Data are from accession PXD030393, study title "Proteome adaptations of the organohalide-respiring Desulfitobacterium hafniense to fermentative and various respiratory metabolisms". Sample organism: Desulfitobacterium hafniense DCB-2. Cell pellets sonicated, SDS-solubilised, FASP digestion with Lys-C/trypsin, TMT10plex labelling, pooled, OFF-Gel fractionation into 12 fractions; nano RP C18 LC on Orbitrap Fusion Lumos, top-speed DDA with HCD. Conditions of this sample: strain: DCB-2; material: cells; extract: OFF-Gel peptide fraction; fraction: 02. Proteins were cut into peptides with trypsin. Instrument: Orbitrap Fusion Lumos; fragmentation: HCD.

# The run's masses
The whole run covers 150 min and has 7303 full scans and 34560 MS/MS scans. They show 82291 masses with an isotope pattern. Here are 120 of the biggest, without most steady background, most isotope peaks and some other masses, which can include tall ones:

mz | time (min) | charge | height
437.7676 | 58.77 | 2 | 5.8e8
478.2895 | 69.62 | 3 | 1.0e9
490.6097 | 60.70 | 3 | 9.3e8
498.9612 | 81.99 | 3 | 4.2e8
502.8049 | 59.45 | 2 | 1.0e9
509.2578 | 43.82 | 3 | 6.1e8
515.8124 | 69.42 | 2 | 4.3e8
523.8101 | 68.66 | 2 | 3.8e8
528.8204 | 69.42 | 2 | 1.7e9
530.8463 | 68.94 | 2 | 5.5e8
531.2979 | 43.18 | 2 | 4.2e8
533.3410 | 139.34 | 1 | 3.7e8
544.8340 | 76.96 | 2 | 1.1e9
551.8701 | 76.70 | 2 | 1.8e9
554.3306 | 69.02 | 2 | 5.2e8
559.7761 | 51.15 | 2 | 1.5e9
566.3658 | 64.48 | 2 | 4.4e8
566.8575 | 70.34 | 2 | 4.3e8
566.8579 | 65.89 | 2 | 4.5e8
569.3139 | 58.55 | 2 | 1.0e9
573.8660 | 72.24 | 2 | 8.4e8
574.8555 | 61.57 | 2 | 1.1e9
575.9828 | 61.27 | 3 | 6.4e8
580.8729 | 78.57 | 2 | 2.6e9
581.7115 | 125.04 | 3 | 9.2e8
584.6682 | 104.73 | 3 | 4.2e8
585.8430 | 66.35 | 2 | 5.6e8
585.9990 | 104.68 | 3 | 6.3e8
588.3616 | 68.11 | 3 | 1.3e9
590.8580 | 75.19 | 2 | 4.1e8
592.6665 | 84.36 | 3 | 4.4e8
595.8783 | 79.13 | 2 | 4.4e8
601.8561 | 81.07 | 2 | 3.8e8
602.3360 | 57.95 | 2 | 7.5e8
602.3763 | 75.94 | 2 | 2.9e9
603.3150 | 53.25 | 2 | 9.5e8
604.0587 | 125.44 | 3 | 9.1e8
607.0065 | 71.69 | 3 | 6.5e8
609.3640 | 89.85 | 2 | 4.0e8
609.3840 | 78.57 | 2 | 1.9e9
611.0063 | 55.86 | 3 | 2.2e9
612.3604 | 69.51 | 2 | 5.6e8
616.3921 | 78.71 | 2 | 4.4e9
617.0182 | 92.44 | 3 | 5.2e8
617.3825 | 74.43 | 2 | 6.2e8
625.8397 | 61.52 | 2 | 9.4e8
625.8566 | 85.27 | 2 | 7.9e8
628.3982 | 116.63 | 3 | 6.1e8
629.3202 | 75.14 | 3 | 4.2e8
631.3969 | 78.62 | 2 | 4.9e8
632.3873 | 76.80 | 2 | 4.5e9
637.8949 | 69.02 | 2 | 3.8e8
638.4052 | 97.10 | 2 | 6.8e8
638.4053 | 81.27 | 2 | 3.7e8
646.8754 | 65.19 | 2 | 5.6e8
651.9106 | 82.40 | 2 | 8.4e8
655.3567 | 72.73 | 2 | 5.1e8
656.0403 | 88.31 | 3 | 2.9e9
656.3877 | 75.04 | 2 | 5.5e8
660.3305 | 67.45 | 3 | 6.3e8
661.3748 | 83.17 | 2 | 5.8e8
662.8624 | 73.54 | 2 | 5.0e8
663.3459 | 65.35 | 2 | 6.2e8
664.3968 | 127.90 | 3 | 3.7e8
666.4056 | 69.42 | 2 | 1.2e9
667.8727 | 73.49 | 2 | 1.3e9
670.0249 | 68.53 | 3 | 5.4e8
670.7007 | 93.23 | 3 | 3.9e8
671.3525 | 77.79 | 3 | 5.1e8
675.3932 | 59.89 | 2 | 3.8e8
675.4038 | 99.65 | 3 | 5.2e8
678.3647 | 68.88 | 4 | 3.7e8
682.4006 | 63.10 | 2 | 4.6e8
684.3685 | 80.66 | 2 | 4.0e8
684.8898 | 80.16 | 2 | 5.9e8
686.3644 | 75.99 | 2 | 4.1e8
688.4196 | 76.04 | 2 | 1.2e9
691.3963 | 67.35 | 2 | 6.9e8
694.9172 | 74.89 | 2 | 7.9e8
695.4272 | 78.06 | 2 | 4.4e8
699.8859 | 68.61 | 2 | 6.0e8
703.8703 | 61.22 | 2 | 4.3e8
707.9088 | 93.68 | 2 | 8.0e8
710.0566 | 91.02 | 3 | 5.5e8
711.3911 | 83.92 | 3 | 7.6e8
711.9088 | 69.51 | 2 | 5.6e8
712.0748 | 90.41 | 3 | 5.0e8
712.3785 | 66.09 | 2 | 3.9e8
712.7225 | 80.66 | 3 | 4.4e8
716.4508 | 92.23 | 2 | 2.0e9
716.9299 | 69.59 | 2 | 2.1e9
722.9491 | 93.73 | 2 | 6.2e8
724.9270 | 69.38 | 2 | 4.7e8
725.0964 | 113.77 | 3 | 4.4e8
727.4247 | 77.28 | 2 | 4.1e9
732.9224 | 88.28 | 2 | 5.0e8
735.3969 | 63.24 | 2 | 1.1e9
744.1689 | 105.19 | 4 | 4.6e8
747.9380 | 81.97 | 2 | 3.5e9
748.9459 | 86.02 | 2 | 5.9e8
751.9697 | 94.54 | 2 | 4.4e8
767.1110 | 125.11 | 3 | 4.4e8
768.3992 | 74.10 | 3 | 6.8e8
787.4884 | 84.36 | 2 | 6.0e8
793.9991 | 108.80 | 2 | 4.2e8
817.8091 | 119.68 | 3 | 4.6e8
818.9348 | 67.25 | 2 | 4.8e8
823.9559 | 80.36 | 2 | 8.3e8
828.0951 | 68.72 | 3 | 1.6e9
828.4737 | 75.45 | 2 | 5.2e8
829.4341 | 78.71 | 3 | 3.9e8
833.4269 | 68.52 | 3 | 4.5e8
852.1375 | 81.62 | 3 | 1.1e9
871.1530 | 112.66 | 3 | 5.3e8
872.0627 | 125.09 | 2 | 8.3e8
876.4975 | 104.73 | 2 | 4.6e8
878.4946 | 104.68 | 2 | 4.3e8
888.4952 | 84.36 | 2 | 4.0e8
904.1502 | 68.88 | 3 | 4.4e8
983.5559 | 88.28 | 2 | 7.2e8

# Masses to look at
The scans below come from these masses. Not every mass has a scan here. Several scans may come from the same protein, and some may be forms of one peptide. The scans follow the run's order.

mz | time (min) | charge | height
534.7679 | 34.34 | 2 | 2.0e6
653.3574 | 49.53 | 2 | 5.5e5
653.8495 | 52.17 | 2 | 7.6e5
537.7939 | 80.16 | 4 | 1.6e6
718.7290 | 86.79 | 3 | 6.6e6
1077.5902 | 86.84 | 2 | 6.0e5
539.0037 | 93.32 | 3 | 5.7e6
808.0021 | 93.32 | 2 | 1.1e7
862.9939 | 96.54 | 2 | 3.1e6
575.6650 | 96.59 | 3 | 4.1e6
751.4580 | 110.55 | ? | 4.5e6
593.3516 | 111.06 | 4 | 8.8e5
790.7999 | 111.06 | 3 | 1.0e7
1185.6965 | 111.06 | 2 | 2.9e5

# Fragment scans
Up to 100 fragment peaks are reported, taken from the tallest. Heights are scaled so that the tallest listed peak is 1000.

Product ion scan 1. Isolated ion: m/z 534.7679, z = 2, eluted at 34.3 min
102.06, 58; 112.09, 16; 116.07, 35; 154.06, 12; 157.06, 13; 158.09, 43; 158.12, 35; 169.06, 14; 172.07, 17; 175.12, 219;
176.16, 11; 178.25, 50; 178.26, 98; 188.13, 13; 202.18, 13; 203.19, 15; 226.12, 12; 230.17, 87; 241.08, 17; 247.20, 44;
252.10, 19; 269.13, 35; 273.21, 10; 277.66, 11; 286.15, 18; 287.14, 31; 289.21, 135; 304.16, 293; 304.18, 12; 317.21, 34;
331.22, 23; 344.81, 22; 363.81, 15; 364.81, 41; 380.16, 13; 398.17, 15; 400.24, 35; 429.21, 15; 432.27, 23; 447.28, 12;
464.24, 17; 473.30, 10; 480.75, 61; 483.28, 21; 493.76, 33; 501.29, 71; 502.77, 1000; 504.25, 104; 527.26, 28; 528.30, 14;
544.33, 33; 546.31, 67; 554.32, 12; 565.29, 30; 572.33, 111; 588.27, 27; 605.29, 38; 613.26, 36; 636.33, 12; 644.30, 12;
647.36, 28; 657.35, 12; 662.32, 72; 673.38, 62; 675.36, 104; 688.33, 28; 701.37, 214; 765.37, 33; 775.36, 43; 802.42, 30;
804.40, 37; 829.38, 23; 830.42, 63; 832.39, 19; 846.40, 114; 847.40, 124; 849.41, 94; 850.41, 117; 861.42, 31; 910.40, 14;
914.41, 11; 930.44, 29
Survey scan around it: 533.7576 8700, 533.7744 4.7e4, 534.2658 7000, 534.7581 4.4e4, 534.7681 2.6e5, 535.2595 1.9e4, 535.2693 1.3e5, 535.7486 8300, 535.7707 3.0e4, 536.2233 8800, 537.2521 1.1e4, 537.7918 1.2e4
Ranked matches:
1. [+229.1629]-SM[+15.9949]TAEER (confidence 0.99)
From: Signal recognition particle protein (ffh, B8FRL7)
Fragment matches:
- 502.77: precursor-CH4SO(2+)
- 304.16: y2
- 175.12: y1
- 701.37: b5-CH4SO
- 289.21: a1
- 572.33: b4-CH4SO
- 504.25: y4
- 230.17: cleaved tag
- 501.29: b3-CH4SO
- 830.42: b6-CH4SO
- 102.06: immonium E
- 158.09: y1-NH3
- 605.29: y5
- 400.24: b2-CH4SO
- 317.21: b1
- 765.37: b5
- 287.14: y2-NH3
- 565.29: b3
- 688.33: y6-CH4SO
- 588.27: y5-NH3
- 286.15: y2-H2O
- 464.24: b2
- 112.09: immonium R-NH3
- 636.33: b4

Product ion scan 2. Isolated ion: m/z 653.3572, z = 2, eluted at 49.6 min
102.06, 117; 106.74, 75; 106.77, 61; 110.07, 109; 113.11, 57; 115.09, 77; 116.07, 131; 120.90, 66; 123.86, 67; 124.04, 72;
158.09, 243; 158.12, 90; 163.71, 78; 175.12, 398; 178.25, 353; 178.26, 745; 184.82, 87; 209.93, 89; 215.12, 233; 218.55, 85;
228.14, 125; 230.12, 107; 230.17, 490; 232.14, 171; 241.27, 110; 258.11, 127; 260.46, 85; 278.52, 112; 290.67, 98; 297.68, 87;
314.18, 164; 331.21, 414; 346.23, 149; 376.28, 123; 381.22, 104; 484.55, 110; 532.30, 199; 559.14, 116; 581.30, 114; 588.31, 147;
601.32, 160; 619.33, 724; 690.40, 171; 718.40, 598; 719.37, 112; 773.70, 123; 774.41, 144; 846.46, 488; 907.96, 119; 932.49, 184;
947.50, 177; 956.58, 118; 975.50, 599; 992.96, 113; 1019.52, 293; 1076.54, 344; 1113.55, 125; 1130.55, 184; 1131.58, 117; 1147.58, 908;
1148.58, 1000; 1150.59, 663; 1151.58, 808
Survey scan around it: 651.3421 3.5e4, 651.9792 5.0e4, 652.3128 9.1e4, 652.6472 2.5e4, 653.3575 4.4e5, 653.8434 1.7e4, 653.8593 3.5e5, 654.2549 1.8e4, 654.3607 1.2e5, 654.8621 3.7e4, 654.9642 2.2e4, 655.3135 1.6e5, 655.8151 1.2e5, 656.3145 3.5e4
Ranked matches:
1. [+229.1629]-GSGTSVQEVGR (confidence 0.99)
From: Signal recognition particle protein (ffh, B8FRL7)
Fragment matches:
- 619.33: b5
- 975.50: b8
- 718.40: b6
- 230.17: cleaved tag
- 846.46: b7
- 331.21: y3
- 175.12: y1
- 1019.52: y10
- 158.09: y1-NH3
- 215.12: y2-NH3
- 532.30: b4
- 932.49: y9
- 947.50: a8
- 232.14: y2
- 690.40: a6
- 314.18: y3-NH3
- 601.32: b5-H2O
- 346.23: a2
- 588.31: y5
- 774.41: y7
- 102.06: immonium E

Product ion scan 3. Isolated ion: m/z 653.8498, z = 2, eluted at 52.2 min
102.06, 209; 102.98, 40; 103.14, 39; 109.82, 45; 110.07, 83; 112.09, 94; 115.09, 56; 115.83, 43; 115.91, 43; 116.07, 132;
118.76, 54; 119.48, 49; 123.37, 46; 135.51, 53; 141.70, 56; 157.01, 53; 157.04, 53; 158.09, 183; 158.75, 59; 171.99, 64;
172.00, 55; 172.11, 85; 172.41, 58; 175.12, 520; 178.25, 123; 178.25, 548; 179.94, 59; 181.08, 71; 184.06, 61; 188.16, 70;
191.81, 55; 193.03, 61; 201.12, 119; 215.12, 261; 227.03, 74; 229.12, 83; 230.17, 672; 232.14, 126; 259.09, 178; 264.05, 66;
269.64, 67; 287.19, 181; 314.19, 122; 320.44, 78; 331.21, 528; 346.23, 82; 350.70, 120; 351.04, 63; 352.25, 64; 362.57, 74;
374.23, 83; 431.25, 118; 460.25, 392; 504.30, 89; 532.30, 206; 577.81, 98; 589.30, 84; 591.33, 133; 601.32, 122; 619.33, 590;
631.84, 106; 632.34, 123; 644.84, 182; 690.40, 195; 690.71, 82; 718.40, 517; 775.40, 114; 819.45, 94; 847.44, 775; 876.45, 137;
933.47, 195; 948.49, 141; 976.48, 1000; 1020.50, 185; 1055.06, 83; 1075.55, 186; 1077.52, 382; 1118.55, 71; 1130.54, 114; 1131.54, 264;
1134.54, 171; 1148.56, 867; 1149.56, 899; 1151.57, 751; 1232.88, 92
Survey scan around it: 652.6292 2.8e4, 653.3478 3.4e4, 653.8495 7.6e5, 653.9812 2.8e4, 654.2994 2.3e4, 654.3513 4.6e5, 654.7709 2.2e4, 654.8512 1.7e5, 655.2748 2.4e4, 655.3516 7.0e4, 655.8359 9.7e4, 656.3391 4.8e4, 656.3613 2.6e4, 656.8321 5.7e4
Relative to scan 2, this peptide measures about 0.99 Da heavier. Shared peaks include that scan's b4, b5, b6, y1, y2 and y3. Shifted by that mass: scan 2's b7 to 847.44, b8 to 976.48, y5 to 589.30, y7 to 775.40, y9 to 933.47.
Ranked matches:
1. [+229.1629]-GSGTSVQ[+0.9840]EVGR (confidence 0.99)
From: Signal recognition particle protein (ffh, B8FRL7)
Fragment matches:
- 976.48: b8
- 847.44: b7
- 230.17: cleaved tag
- 619.33: b5
- 331.21: y3
- 175.12: y1
- 718.40: b6
- 460.25: y4
- 215.12: y2-NH3
- 102.06: immonium E
- 532.30: b4
- 933.47: y9
- 690.40: a6
- 1075.55: b9
- 1020.50: y10
- 158.09: y1-NH3
- 644.84: precursor-H2O(2+)
- 287.19: b1
- 259.09: internal-Q[+0.9840]E
- 948.49: a8
- 876.45: y8
- 591.33: a5
- 232.14: y2
- 601.32: b5-H2O
- 314.19: y3-NH3
- 201.12: internal-VQ[+0.9840]-CO
- 431.25: b3
- 775.40: y7
- 112.09: immonium R-NH3
- 819.45: a7
- 504.30: a4
- 589.30: y5
- 229.12: internal-VQ[+0.9840]
- 374.23: b2
- 346.23: a2

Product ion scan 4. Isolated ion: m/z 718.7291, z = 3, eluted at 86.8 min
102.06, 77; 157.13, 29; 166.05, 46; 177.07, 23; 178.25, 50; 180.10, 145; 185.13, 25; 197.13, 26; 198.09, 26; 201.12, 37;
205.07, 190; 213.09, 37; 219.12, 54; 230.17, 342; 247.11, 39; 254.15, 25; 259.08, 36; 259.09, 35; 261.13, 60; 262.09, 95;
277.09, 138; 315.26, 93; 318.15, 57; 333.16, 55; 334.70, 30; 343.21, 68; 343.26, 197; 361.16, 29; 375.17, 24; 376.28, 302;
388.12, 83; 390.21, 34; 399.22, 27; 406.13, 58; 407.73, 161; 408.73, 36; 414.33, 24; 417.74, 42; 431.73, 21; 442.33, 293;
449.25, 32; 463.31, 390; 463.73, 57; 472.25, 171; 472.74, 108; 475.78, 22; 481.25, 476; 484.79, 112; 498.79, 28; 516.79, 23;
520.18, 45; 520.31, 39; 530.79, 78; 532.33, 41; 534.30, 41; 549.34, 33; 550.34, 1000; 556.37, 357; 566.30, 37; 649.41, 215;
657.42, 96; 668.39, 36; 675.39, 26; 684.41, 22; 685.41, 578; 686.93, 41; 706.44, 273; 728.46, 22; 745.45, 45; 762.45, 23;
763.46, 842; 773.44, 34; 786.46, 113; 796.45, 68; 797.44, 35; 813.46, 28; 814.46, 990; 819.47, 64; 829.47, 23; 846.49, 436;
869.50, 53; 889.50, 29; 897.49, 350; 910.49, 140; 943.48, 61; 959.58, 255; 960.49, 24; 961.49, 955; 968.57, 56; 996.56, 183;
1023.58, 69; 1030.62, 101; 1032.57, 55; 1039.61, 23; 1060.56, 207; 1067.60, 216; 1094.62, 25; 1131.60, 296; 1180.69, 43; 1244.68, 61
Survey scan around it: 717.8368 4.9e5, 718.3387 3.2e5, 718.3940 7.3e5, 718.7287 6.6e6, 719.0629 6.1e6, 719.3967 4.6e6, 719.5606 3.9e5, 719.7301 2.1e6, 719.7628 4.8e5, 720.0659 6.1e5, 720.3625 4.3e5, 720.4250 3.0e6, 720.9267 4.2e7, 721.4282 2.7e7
Ranked matches:
1. [+229.1629]-IVNEEM[+15.9949]VALM[+15.9949]GGVSSK[+229.1629] (confidence 0.99)
From: Signal recognition particle protein (ffh, B8FRL7)
Fragment matches:
- 550.34: y3
- 814.46: b5
- 961.49: b6
- 763.46: y6
- 685.41: b4
- 846.49: y7-CH4SO
- 463.31: y2
- 556.37: b3
- 897.49: b6-CH4SO
- 230.17: cleaved tag
- 376.28: y1
- 1131.60: b8
- 442.33: b2
- 706.44: y5
- 959.58: y8-CH4SO
- 1067.60: b8-CH4SO
- 649.41: y4
- 1060.56: b7
- 343.26: b1
- 205.07: internal-M[+15.9949]G
- 996.56: b7-CH4SO
- 910.49: y7
- 277.09: internal-EM[+15.9949]
- 786.46: a5
- 1030.62: y9-CH4SO
- 657.42: a4
- 262.09: internal-M[+15.9949]GG
- 315.26: a1
- 388.12: internal-EEM[+15.9949]-H2O
- 102.06: immonium E
- 1023.58: y8
- 796.45: b5-H2O
- 943.48: b6-H2O
- 1244.68: b9
- 261.13: internal-LM[+15.9949]
- 406.13: internal-EEM[+15.9949]
- 318.15: internal-M[+15.9949]VA
- 1032.57: a7
- 219.12: internal-M[+15.9949]V-CO
- 745.45: y6-H2O
- 520.18: internal-NEEM[+15.9949]
- 1180.69: b9-CH4SO
- 532.33: y3-H2O
- 247.11: internal-M[+15.9949]V
- 259.08: internal-EM[+15.9949]-H2O
- 668.39: b4-NH3
- 259.09: internal-EE
- 797.44: b5-NH3
- 361.16: internal-M[+15.9949]GGV
- 157.13: internal-AL-CO
- 185.13: internal-AL
- 1094.62: y9
- 414.33: a2
- 375.17: internal-LM[+15.9949]GG
- 177.07: internal-M[+15.9949]G-CO

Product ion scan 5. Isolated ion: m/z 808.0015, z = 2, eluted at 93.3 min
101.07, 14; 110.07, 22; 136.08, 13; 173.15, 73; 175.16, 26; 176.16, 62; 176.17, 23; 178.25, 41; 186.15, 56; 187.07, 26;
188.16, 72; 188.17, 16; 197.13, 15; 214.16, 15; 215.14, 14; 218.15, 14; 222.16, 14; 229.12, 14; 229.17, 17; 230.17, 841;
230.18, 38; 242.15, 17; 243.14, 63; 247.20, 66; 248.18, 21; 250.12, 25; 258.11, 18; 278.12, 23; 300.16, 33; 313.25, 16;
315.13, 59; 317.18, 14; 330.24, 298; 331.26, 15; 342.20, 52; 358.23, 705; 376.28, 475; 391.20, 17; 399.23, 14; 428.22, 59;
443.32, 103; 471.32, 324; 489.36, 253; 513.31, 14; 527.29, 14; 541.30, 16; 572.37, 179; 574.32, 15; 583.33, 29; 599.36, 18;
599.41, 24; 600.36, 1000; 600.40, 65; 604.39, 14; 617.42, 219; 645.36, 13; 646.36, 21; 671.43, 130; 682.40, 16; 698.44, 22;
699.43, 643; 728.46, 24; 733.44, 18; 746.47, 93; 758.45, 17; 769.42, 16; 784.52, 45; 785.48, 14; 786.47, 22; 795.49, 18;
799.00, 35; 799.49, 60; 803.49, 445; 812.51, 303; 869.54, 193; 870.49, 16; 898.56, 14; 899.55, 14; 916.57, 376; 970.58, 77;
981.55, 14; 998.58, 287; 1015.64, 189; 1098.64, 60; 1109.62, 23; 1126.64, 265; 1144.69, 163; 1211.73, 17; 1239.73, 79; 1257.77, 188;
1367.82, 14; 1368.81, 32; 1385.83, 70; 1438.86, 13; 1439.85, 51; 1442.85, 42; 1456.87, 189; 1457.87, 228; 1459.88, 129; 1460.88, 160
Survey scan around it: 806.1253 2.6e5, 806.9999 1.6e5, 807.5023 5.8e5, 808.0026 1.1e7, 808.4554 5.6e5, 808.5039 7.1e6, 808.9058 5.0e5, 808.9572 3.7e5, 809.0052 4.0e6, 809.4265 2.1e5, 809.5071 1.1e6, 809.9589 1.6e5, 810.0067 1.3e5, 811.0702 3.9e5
Ranked matches:
1. [+229.1629]-QLEVLGEQIK[+229.1629] (confidence 0.99)
From: Signal recognition particle protein (ffh, B8FRL7)
Fragment matches:
- 600.36: b3
- 230.17: cleaved tag
- 358.23: b1
- 699.43: b4
- 376.28: y1
- 803.49: y5
- 916.57: y6
- 471.32: b2
- 812.51: b5
- 330.24: a1
- 998.58: b7
- 1126.64: b8
- 489.36: y2
- 617.42: y3
- 869.54: b6
- 1015.64: y7
- 1257.77: y9
- 572.37: a3
- 1144.69: y8
- 671.43: a4
- 443.32: a2
- 746.47: y4
- 1239.73: b9
- 970.58: a7
- 600.40: y3-NH3
- 243.14: internal-LE
- 1098.64: a8
- 799.49: precursor-NH3(2+)
- 428.22: internal-LGEQ
- 315.13: internal-GEQ
- 342.20: internal-LEV
- 784.52: a5
- 799.00: precursor-H2O(2+)
- 300.16: internal-LGE
- 583.33: b3-NH3
- 187.07: internal-GE
- 728.46: y4-H2O
- 599.41: y3-H2O
- 1109.62: b8-NH3
- 786.47: y5-NH3
- 258.11: internal-EQ
- 795.49: b5-NH3
- 242.15: internal-QI
- 1211.73: a9
- 682.40: b4-NH3
- 214.16: internal-QI-CO
- 101.07: immonium Q
- 785.48: y5-H2O
- 399.23: internal-EVLG
- 981.55: b7-NH3
- 215.14: internal-LE-CO
- 899.55: y6-NH3
- 898.56: y6-H2O
- 229.12: internal-EV

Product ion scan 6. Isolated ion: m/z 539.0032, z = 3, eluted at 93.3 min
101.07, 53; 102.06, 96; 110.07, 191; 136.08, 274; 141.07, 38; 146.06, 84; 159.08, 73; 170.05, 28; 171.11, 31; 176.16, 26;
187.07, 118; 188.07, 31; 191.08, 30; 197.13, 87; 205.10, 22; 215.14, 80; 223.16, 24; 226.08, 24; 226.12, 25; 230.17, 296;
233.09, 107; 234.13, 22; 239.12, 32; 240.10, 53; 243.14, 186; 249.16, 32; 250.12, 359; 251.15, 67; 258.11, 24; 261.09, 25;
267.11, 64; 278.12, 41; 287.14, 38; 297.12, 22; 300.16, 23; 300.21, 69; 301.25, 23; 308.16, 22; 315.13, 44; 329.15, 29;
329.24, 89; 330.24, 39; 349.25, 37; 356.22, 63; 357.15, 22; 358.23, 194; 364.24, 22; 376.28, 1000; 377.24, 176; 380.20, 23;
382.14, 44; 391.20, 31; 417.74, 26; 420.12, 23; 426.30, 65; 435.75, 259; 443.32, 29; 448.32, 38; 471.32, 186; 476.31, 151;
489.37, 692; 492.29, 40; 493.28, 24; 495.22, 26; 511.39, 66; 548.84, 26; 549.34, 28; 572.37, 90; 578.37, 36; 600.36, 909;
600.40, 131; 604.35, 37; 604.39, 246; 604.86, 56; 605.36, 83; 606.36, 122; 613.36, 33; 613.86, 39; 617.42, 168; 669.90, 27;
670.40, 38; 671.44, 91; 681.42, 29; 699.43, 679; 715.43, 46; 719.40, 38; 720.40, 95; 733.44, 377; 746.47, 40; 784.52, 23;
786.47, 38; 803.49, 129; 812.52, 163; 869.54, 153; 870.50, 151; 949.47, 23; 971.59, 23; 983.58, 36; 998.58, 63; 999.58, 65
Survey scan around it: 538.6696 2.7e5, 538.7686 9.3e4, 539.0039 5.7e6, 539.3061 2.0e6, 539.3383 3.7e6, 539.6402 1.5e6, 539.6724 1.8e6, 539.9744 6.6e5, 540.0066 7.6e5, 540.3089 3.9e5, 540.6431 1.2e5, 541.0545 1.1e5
Same neutral mass as scan 5, in a different charge state and at about the same time. Shared peaks include that scan's b5, b6, b7, y1, y2, y3, y4 and y5.
Ranked matches:
1. [+229.1629]-QLEVLGEQIK[+229.1629] (confidence 0.99)
From: Signal recognition particle protein (ffh, B8FRL7)
Fragment matches:
- 376.28: y1
- 600.36: b3
- 489.37: y2
- 699.43: b4
- 230.17: cleaved tag
- 358.23: b1
- 471.32: b2
- 243.14: internal-LE
- 617.42: y3
- 812.52: b5
- 869.54: b6
- 600.40: y3-NH3
- 803.49: y5
- 187.07: internal-GE
- 102.06: immonium E
- 671.44: a4
- 572.37: a3
- 215.14: internal-LE-CO
- 159.08: internal-GE-CO
- 999.58: b7 13C
- 998.58: b7
- 240.10: internal-EQ-H2O
- 101.07: immonium Q
- 315.13: internal-GEQ
- 746.47: y4
- 330.24: a1
- 786.47: y5-NH3
- 171.11: internal-LG
- 443.32: a2
- 681.42: b4-H2O
- 258.11: internal-EQ
- 784.52: a5
- 300.16: internal-LGE
- 297.12: internal-GEQ-H2O

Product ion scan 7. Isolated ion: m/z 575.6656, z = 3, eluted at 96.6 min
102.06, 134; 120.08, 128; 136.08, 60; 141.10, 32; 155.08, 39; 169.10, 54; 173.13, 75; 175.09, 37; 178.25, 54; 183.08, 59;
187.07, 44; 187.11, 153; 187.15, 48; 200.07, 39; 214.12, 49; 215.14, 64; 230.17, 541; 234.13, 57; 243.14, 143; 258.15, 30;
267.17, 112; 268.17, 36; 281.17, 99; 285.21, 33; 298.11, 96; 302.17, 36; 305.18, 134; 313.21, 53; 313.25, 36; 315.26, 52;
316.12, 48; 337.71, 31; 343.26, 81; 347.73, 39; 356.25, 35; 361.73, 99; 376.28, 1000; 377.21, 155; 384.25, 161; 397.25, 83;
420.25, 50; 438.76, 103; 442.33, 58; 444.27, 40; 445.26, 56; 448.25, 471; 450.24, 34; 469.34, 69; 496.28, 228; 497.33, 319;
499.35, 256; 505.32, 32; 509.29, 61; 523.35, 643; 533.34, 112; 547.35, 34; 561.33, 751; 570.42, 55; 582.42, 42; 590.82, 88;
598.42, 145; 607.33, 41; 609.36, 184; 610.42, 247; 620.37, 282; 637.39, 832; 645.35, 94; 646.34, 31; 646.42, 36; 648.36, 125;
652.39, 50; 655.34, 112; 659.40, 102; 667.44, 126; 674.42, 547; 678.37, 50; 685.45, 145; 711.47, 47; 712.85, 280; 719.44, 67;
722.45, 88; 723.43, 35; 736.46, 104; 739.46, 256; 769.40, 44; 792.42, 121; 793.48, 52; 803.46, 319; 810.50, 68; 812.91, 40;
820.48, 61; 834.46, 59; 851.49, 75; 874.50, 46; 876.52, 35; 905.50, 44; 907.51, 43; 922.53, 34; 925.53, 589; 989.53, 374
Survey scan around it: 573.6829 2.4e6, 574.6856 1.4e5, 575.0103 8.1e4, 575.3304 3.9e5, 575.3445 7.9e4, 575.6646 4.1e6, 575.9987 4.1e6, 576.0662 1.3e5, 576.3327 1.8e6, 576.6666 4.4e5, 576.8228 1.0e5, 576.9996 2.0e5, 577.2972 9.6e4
Ranked matches:
1. [+229.1629]-M[+15.9949]ALLEADVNFK[+229.1629] (confidence 0.99)
From: Signal recognition particle protein (ffh, B8FRL7)
Fragment matches:
- 376.28: y1
- 637.39: y3
- 561.33: b3
- 523.35: y2
- 925.53: b7-CH4SO
- 674.42: b4
- 230.17: cleaved tag
- 448.25: b2
- 989.53: b7
- 803.46: b5
- 497.33: b3-CH4SO
- 620.37: y3-NH3
- 739.46: b5-CH4SO
- 610.42: b4-CH4SO
- 384.25: b2-CH4SO
- 377.21: b1
- 243.14: internal-LE
- 102.06: immonium E
- 120.08: immonium F
- 533.34: a3
- 736.46: y4
- 298.11: internal-EAD-H2O
- 851.49: y5
- 810.50: b6-CH4SO
- 719.44: y4-NH3
- 215.14: internal-LE-CO
- 834.46: y5-NH3
- 420.25: a2
- 214.12: internal-VN
- 316.12: internal-EAD
- 874.50: b6
- 905.50: y6-NH3
- 187.07: internal-AD
- 646.42: a4
- 922.53: y6

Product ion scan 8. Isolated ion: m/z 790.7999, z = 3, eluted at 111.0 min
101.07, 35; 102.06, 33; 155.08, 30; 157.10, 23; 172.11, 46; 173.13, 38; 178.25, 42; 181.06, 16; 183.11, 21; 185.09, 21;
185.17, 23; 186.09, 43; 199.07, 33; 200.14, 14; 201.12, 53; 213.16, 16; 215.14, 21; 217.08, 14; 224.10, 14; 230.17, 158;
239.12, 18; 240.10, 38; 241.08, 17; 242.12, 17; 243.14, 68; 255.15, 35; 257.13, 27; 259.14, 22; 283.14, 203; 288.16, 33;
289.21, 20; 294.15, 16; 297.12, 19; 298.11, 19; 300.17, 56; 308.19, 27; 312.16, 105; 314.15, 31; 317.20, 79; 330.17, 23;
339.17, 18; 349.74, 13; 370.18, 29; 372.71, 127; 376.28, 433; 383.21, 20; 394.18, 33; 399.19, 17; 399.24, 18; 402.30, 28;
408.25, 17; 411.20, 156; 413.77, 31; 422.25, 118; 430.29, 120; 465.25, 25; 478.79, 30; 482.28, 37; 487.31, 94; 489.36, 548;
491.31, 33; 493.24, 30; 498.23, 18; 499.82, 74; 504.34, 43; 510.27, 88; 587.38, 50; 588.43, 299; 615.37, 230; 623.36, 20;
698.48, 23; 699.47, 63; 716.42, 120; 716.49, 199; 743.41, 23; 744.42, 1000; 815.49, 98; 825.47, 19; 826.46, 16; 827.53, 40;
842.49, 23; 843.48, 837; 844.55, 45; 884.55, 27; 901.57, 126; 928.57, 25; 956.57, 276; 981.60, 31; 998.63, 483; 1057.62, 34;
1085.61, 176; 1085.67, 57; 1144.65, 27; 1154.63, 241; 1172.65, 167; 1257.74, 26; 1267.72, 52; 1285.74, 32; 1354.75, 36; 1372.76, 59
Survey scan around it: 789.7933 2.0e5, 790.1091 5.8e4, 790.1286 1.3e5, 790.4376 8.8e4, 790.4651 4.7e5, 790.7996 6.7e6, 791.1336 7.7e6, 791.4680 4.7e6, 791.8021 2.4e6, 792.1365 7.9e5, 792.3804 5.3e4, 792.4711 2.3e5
Ranked matches:
1. [+229.1629]-SIGQEVLESLSPGQQVIK[+229.1629] (confidence 0.99)
From: Signal recognition particle protein (ffh, B8FRL7)
Fragment matches:
- 744.42: b5
- 843.48: b6
- 489.36: y2
- 998.63: y7
- 376.28: y1
- 588.43: y3
- 956.57: b7
- 1154.63: b9-H2O
- 615.37: b4
- 283.14: internal-PGQ
- 716.49: y4
- 1085.61: b8
- 1172.65: b9
- 230.17: cleaved tag
- 411.20: internal-PGQQ
- 901.57: y6
- 716.42: a5
- 430.29: b2
- 312.16: internal-LES-H2O
- 815.49: a6
- 487.31: b3
- 510.27: internal-PGQQV
- 317.20: b1
- 499.82: y7(2+)
- 243.14: internal-LE
- 699.47: y4-NH3
- 1372.76: b11
- 1085.67: y8
- 201.12: internal-SL
- 1267.72: b10-H2O
- 587.38: a4
- 844.55: y5
- 186.09: internal-GQ
- 827.53: y5-NH3
- 173.13: internal-SL-CO
- 1354.75: b11-H2O
- 101.07: immonium Q
- 1057.62: a8
- 491.31: y7-NH3(2+)
- 288.16: internal-SLS
- 102.06: immonium E
- 199.07: internal-ES-H2O
- 1285.74: b10
- 314.15: internal-GQQ
- 981.60: y7-NH3
- 155.08: internal-PG
- 370.18: internal-SPGQ
- 402.30: a2
- 884.55: y6-NH3
- 257.13: internal-QQ
- 1144.65: a9
- 1257.74: a10
- 928.57: a7
- 698.48: y4-H2O
- 157.10: internal-SP-CO
- 330.17: internal-LES
- 185.17: internal-VL-CO
- 215.14: internal-LE-CO
- 185.09: internal-SP
- 183.11: internal-SL-H2O
- 623.36: internal-PGQQVI
- 289.21: a1
- 825.47: b6-H2O
- 242.12: internal-SPG
- 826.46: b6-NH3
- 213.16: internal-VL
- 217.08: internal-ES
- 224.10: internal-SPG-H2O

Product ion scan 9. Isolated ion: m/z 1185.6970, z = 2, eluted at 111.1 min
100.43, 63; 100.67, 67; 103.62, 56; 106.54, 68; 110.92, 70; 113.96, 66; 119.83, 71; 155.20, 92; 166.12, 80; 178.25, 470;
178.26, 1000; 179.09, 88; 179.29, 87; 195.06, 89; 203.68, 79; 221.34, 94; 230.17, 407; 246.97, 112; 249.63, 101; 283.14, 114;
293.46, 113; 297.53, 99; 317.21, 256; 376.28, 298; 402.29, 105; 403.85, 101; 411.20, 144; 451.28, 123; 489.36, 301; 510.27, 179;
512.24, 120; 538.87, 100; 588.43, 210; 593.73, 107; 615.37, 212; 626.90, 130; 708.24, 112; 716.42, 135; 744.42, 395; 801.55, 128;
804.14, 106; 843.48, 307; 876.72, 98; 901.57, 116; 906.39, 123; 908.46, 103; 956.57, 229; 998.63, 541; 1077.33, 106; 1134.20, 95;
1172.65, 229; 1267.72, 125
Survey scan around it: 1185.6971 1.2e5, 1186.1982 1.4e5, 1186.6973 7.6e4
Same neutral mass as scan 8, in a different charge state and at about the same time. The peaks in common include that scan's b6, b7, b9, y1, y2, y3, y6 and y7.
Ranked matches:
1. [+229.1629]-SIGQEVLESLSPGQQVIK[+229.1629] (confidence 0.99)
From: Signal recognition particle protein (ffh, B8FRL7)
Fragment matches:
- 998.63: y7
- 230.17: cleaved tag
- 744.42: b5
- 843.48: b6
- 489.36: y2
- 376.28: y1
- 317.21: b1
- 956.57: b7
- 1172.65: b9
- 615.37: b4
- 588.43: y3
- 510.27: internal-PGQQV
- 411.20: internal-PGQQ
- 716.42: a5
- 1267.72: b10-H2O
- 901.57: y6
- 283.14: internal-PGQ
- 402.29: a2

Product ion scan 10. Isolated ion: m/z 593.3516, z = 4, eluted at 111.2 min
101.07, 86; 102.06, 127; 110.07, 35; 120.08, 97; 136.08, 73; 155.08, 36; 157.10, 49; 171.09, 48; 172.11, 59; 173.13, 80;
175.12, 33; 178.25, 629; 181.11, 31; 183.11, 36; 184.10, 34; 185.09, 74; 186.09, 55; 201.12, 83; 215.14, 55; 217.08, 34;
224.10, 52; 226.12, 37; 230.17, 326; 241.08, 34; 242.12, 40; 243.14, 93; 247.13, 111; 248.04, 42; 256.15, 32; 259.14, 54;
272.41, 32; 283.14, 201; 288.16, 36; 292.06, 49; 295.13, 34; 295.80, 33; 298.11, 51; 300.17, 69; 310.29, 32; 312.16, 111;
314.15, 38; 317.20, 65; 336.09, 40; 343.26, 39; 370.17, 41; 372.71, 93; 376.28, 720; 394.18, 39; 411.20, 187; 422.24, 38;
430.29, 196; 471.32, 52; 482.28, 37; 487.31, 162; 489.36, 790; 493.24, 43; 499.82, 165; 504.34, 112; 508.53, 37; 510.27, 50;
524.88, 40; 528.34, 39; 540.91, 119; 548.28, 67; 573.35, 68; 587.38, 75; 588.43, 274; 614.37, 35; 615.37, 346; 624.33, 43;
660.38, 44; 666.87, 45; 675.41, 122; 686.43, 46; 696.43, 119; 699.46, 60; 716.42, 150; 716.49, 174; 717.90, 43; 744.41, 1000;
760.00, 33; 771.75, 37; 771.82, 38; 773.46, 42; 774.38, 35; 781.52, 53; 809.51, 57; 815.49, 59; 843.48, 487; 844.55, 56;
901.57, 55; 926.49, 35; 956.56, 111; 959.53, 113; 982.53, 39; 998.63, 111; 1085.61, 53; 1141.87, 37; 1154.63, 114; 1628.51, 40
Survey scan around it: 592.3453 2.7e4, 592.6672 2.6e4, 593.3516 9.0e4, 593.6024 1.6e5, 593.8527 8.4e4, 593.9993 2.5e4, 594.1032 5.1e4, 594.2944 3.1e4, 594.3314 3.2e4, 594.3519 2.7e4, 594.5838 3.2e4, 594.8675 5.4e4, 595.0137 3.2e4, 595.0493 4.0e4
Same neutral mass as scan 8, at another charge and at about the same time. Recurring here: scan 8's y1, y2, y3, y4, y5, y6, y7 and y7(2+).
Ranked matches:
1. [+229.1629]-SIGQEVLESLSPGQQVIK[+229.1629] (confidence 0.99)
From: Signal recognition particle protein (ffh, B8FRL7)
Fragment matches:
- 744.41: b5
- 489.36: y2
- 376.28: y1
- 843.48: b6
- 615.37: b4
- 230.17: cleaved tag
- 588.43: y3
- 283.14: internal-PGQ
- 430.29: b2
- 411.20: internal-PGQQ
- 716.49: y4
- 499.82: y7(2+)
- 487.31: b3
- 716.42: a5
- 102.06: immonium E
- 1154.63: b9-H2O
- 998.63: y7
- 956.56: b7
- 243.14: internal-LE
- 101.07: immonium Q
- 201.12: internal-SL
- 173.13: internal-SL-CO
- 587.38: a4
- 185.09: internal-SP
- 317.20: b1
- 699.46: y4-NH3
- 815.49: a6
- 844.55: y5
- 901.57: y6
- 186.09: internal-GQ
- 215.14: internal-LE-CO
- 1085.61: b8
- 224.10: internal-SPG-H2O
- 510.27: internal-PGQQV
- 157.10: internal-SP-CO
- 370.17: internal-SPGQ
- 242.12: internal-SPG
- 314.15: internal-GQQ
- 183.11: internal-SL-H2O
- 155.08: internal-PG
- 288.16: internal-SLS
- 217.08: internal-ES

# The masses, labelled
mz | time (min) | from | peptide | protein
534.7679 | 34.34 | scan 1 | [+229.1629]-SM[+15.9949]TAEER | ffh
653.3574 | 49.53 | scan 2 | [+229.1629]-GSGTSVQEVGR | ffh
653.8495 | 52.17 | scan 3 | [+229.1629]-GSGTSVQ[+0.9840]EVGR | ffh
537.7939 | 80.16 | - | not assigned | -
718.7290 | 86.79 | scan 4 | [+229.1629]-IVNEEM[+15.9949]VALM[+15.9949]GGVSSK[+229.1629] | ffh
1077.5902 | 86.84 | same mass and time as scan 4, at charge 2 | [+229.1629]-IVNEEM[+15.9949]VALM[+15.9949]GGVSSK[+229.1629] | ffh
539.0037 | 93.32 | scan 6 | [+229.1629]-QLEVLGEQIK[+229.1629] | ffh
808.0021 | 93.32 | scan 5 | [+229.1629]-QLEVLGEQIK[+229.1629] | ffh
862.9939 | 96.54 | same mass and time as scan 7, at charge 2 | [+229.1629]-M[+15.9949]ALLEADVNFK[+229.1629] | ffh
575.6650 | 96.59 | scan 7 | [+229.1629]-M[+15.9949]ALLEADVNFK[+229.1629] | ffh
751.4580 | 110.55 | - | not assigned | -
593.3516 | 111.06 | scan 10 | [+229.1629]-SIGQEVLESLSPGQQVIK[+229.1629] | ffh
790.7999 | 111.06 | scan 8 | [+229.1629]-SIGQEVLESLSPGQQVIK[+229.1629] | ffh
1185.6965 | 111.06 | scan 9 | [+229.1629]-SIGQEVLESLSPGQQVIK[+229.1629] | ffh

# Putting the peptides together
- Scans 1, 2, 3, 4, 5, 6, 7, 8, 9 and 10: 6 peptides of Signal recognition particle protein (ffh, B8FRL7). These scans cover residues 36-46, 59-92, 146-155, 377-383 and 400-410 of its 453 residues.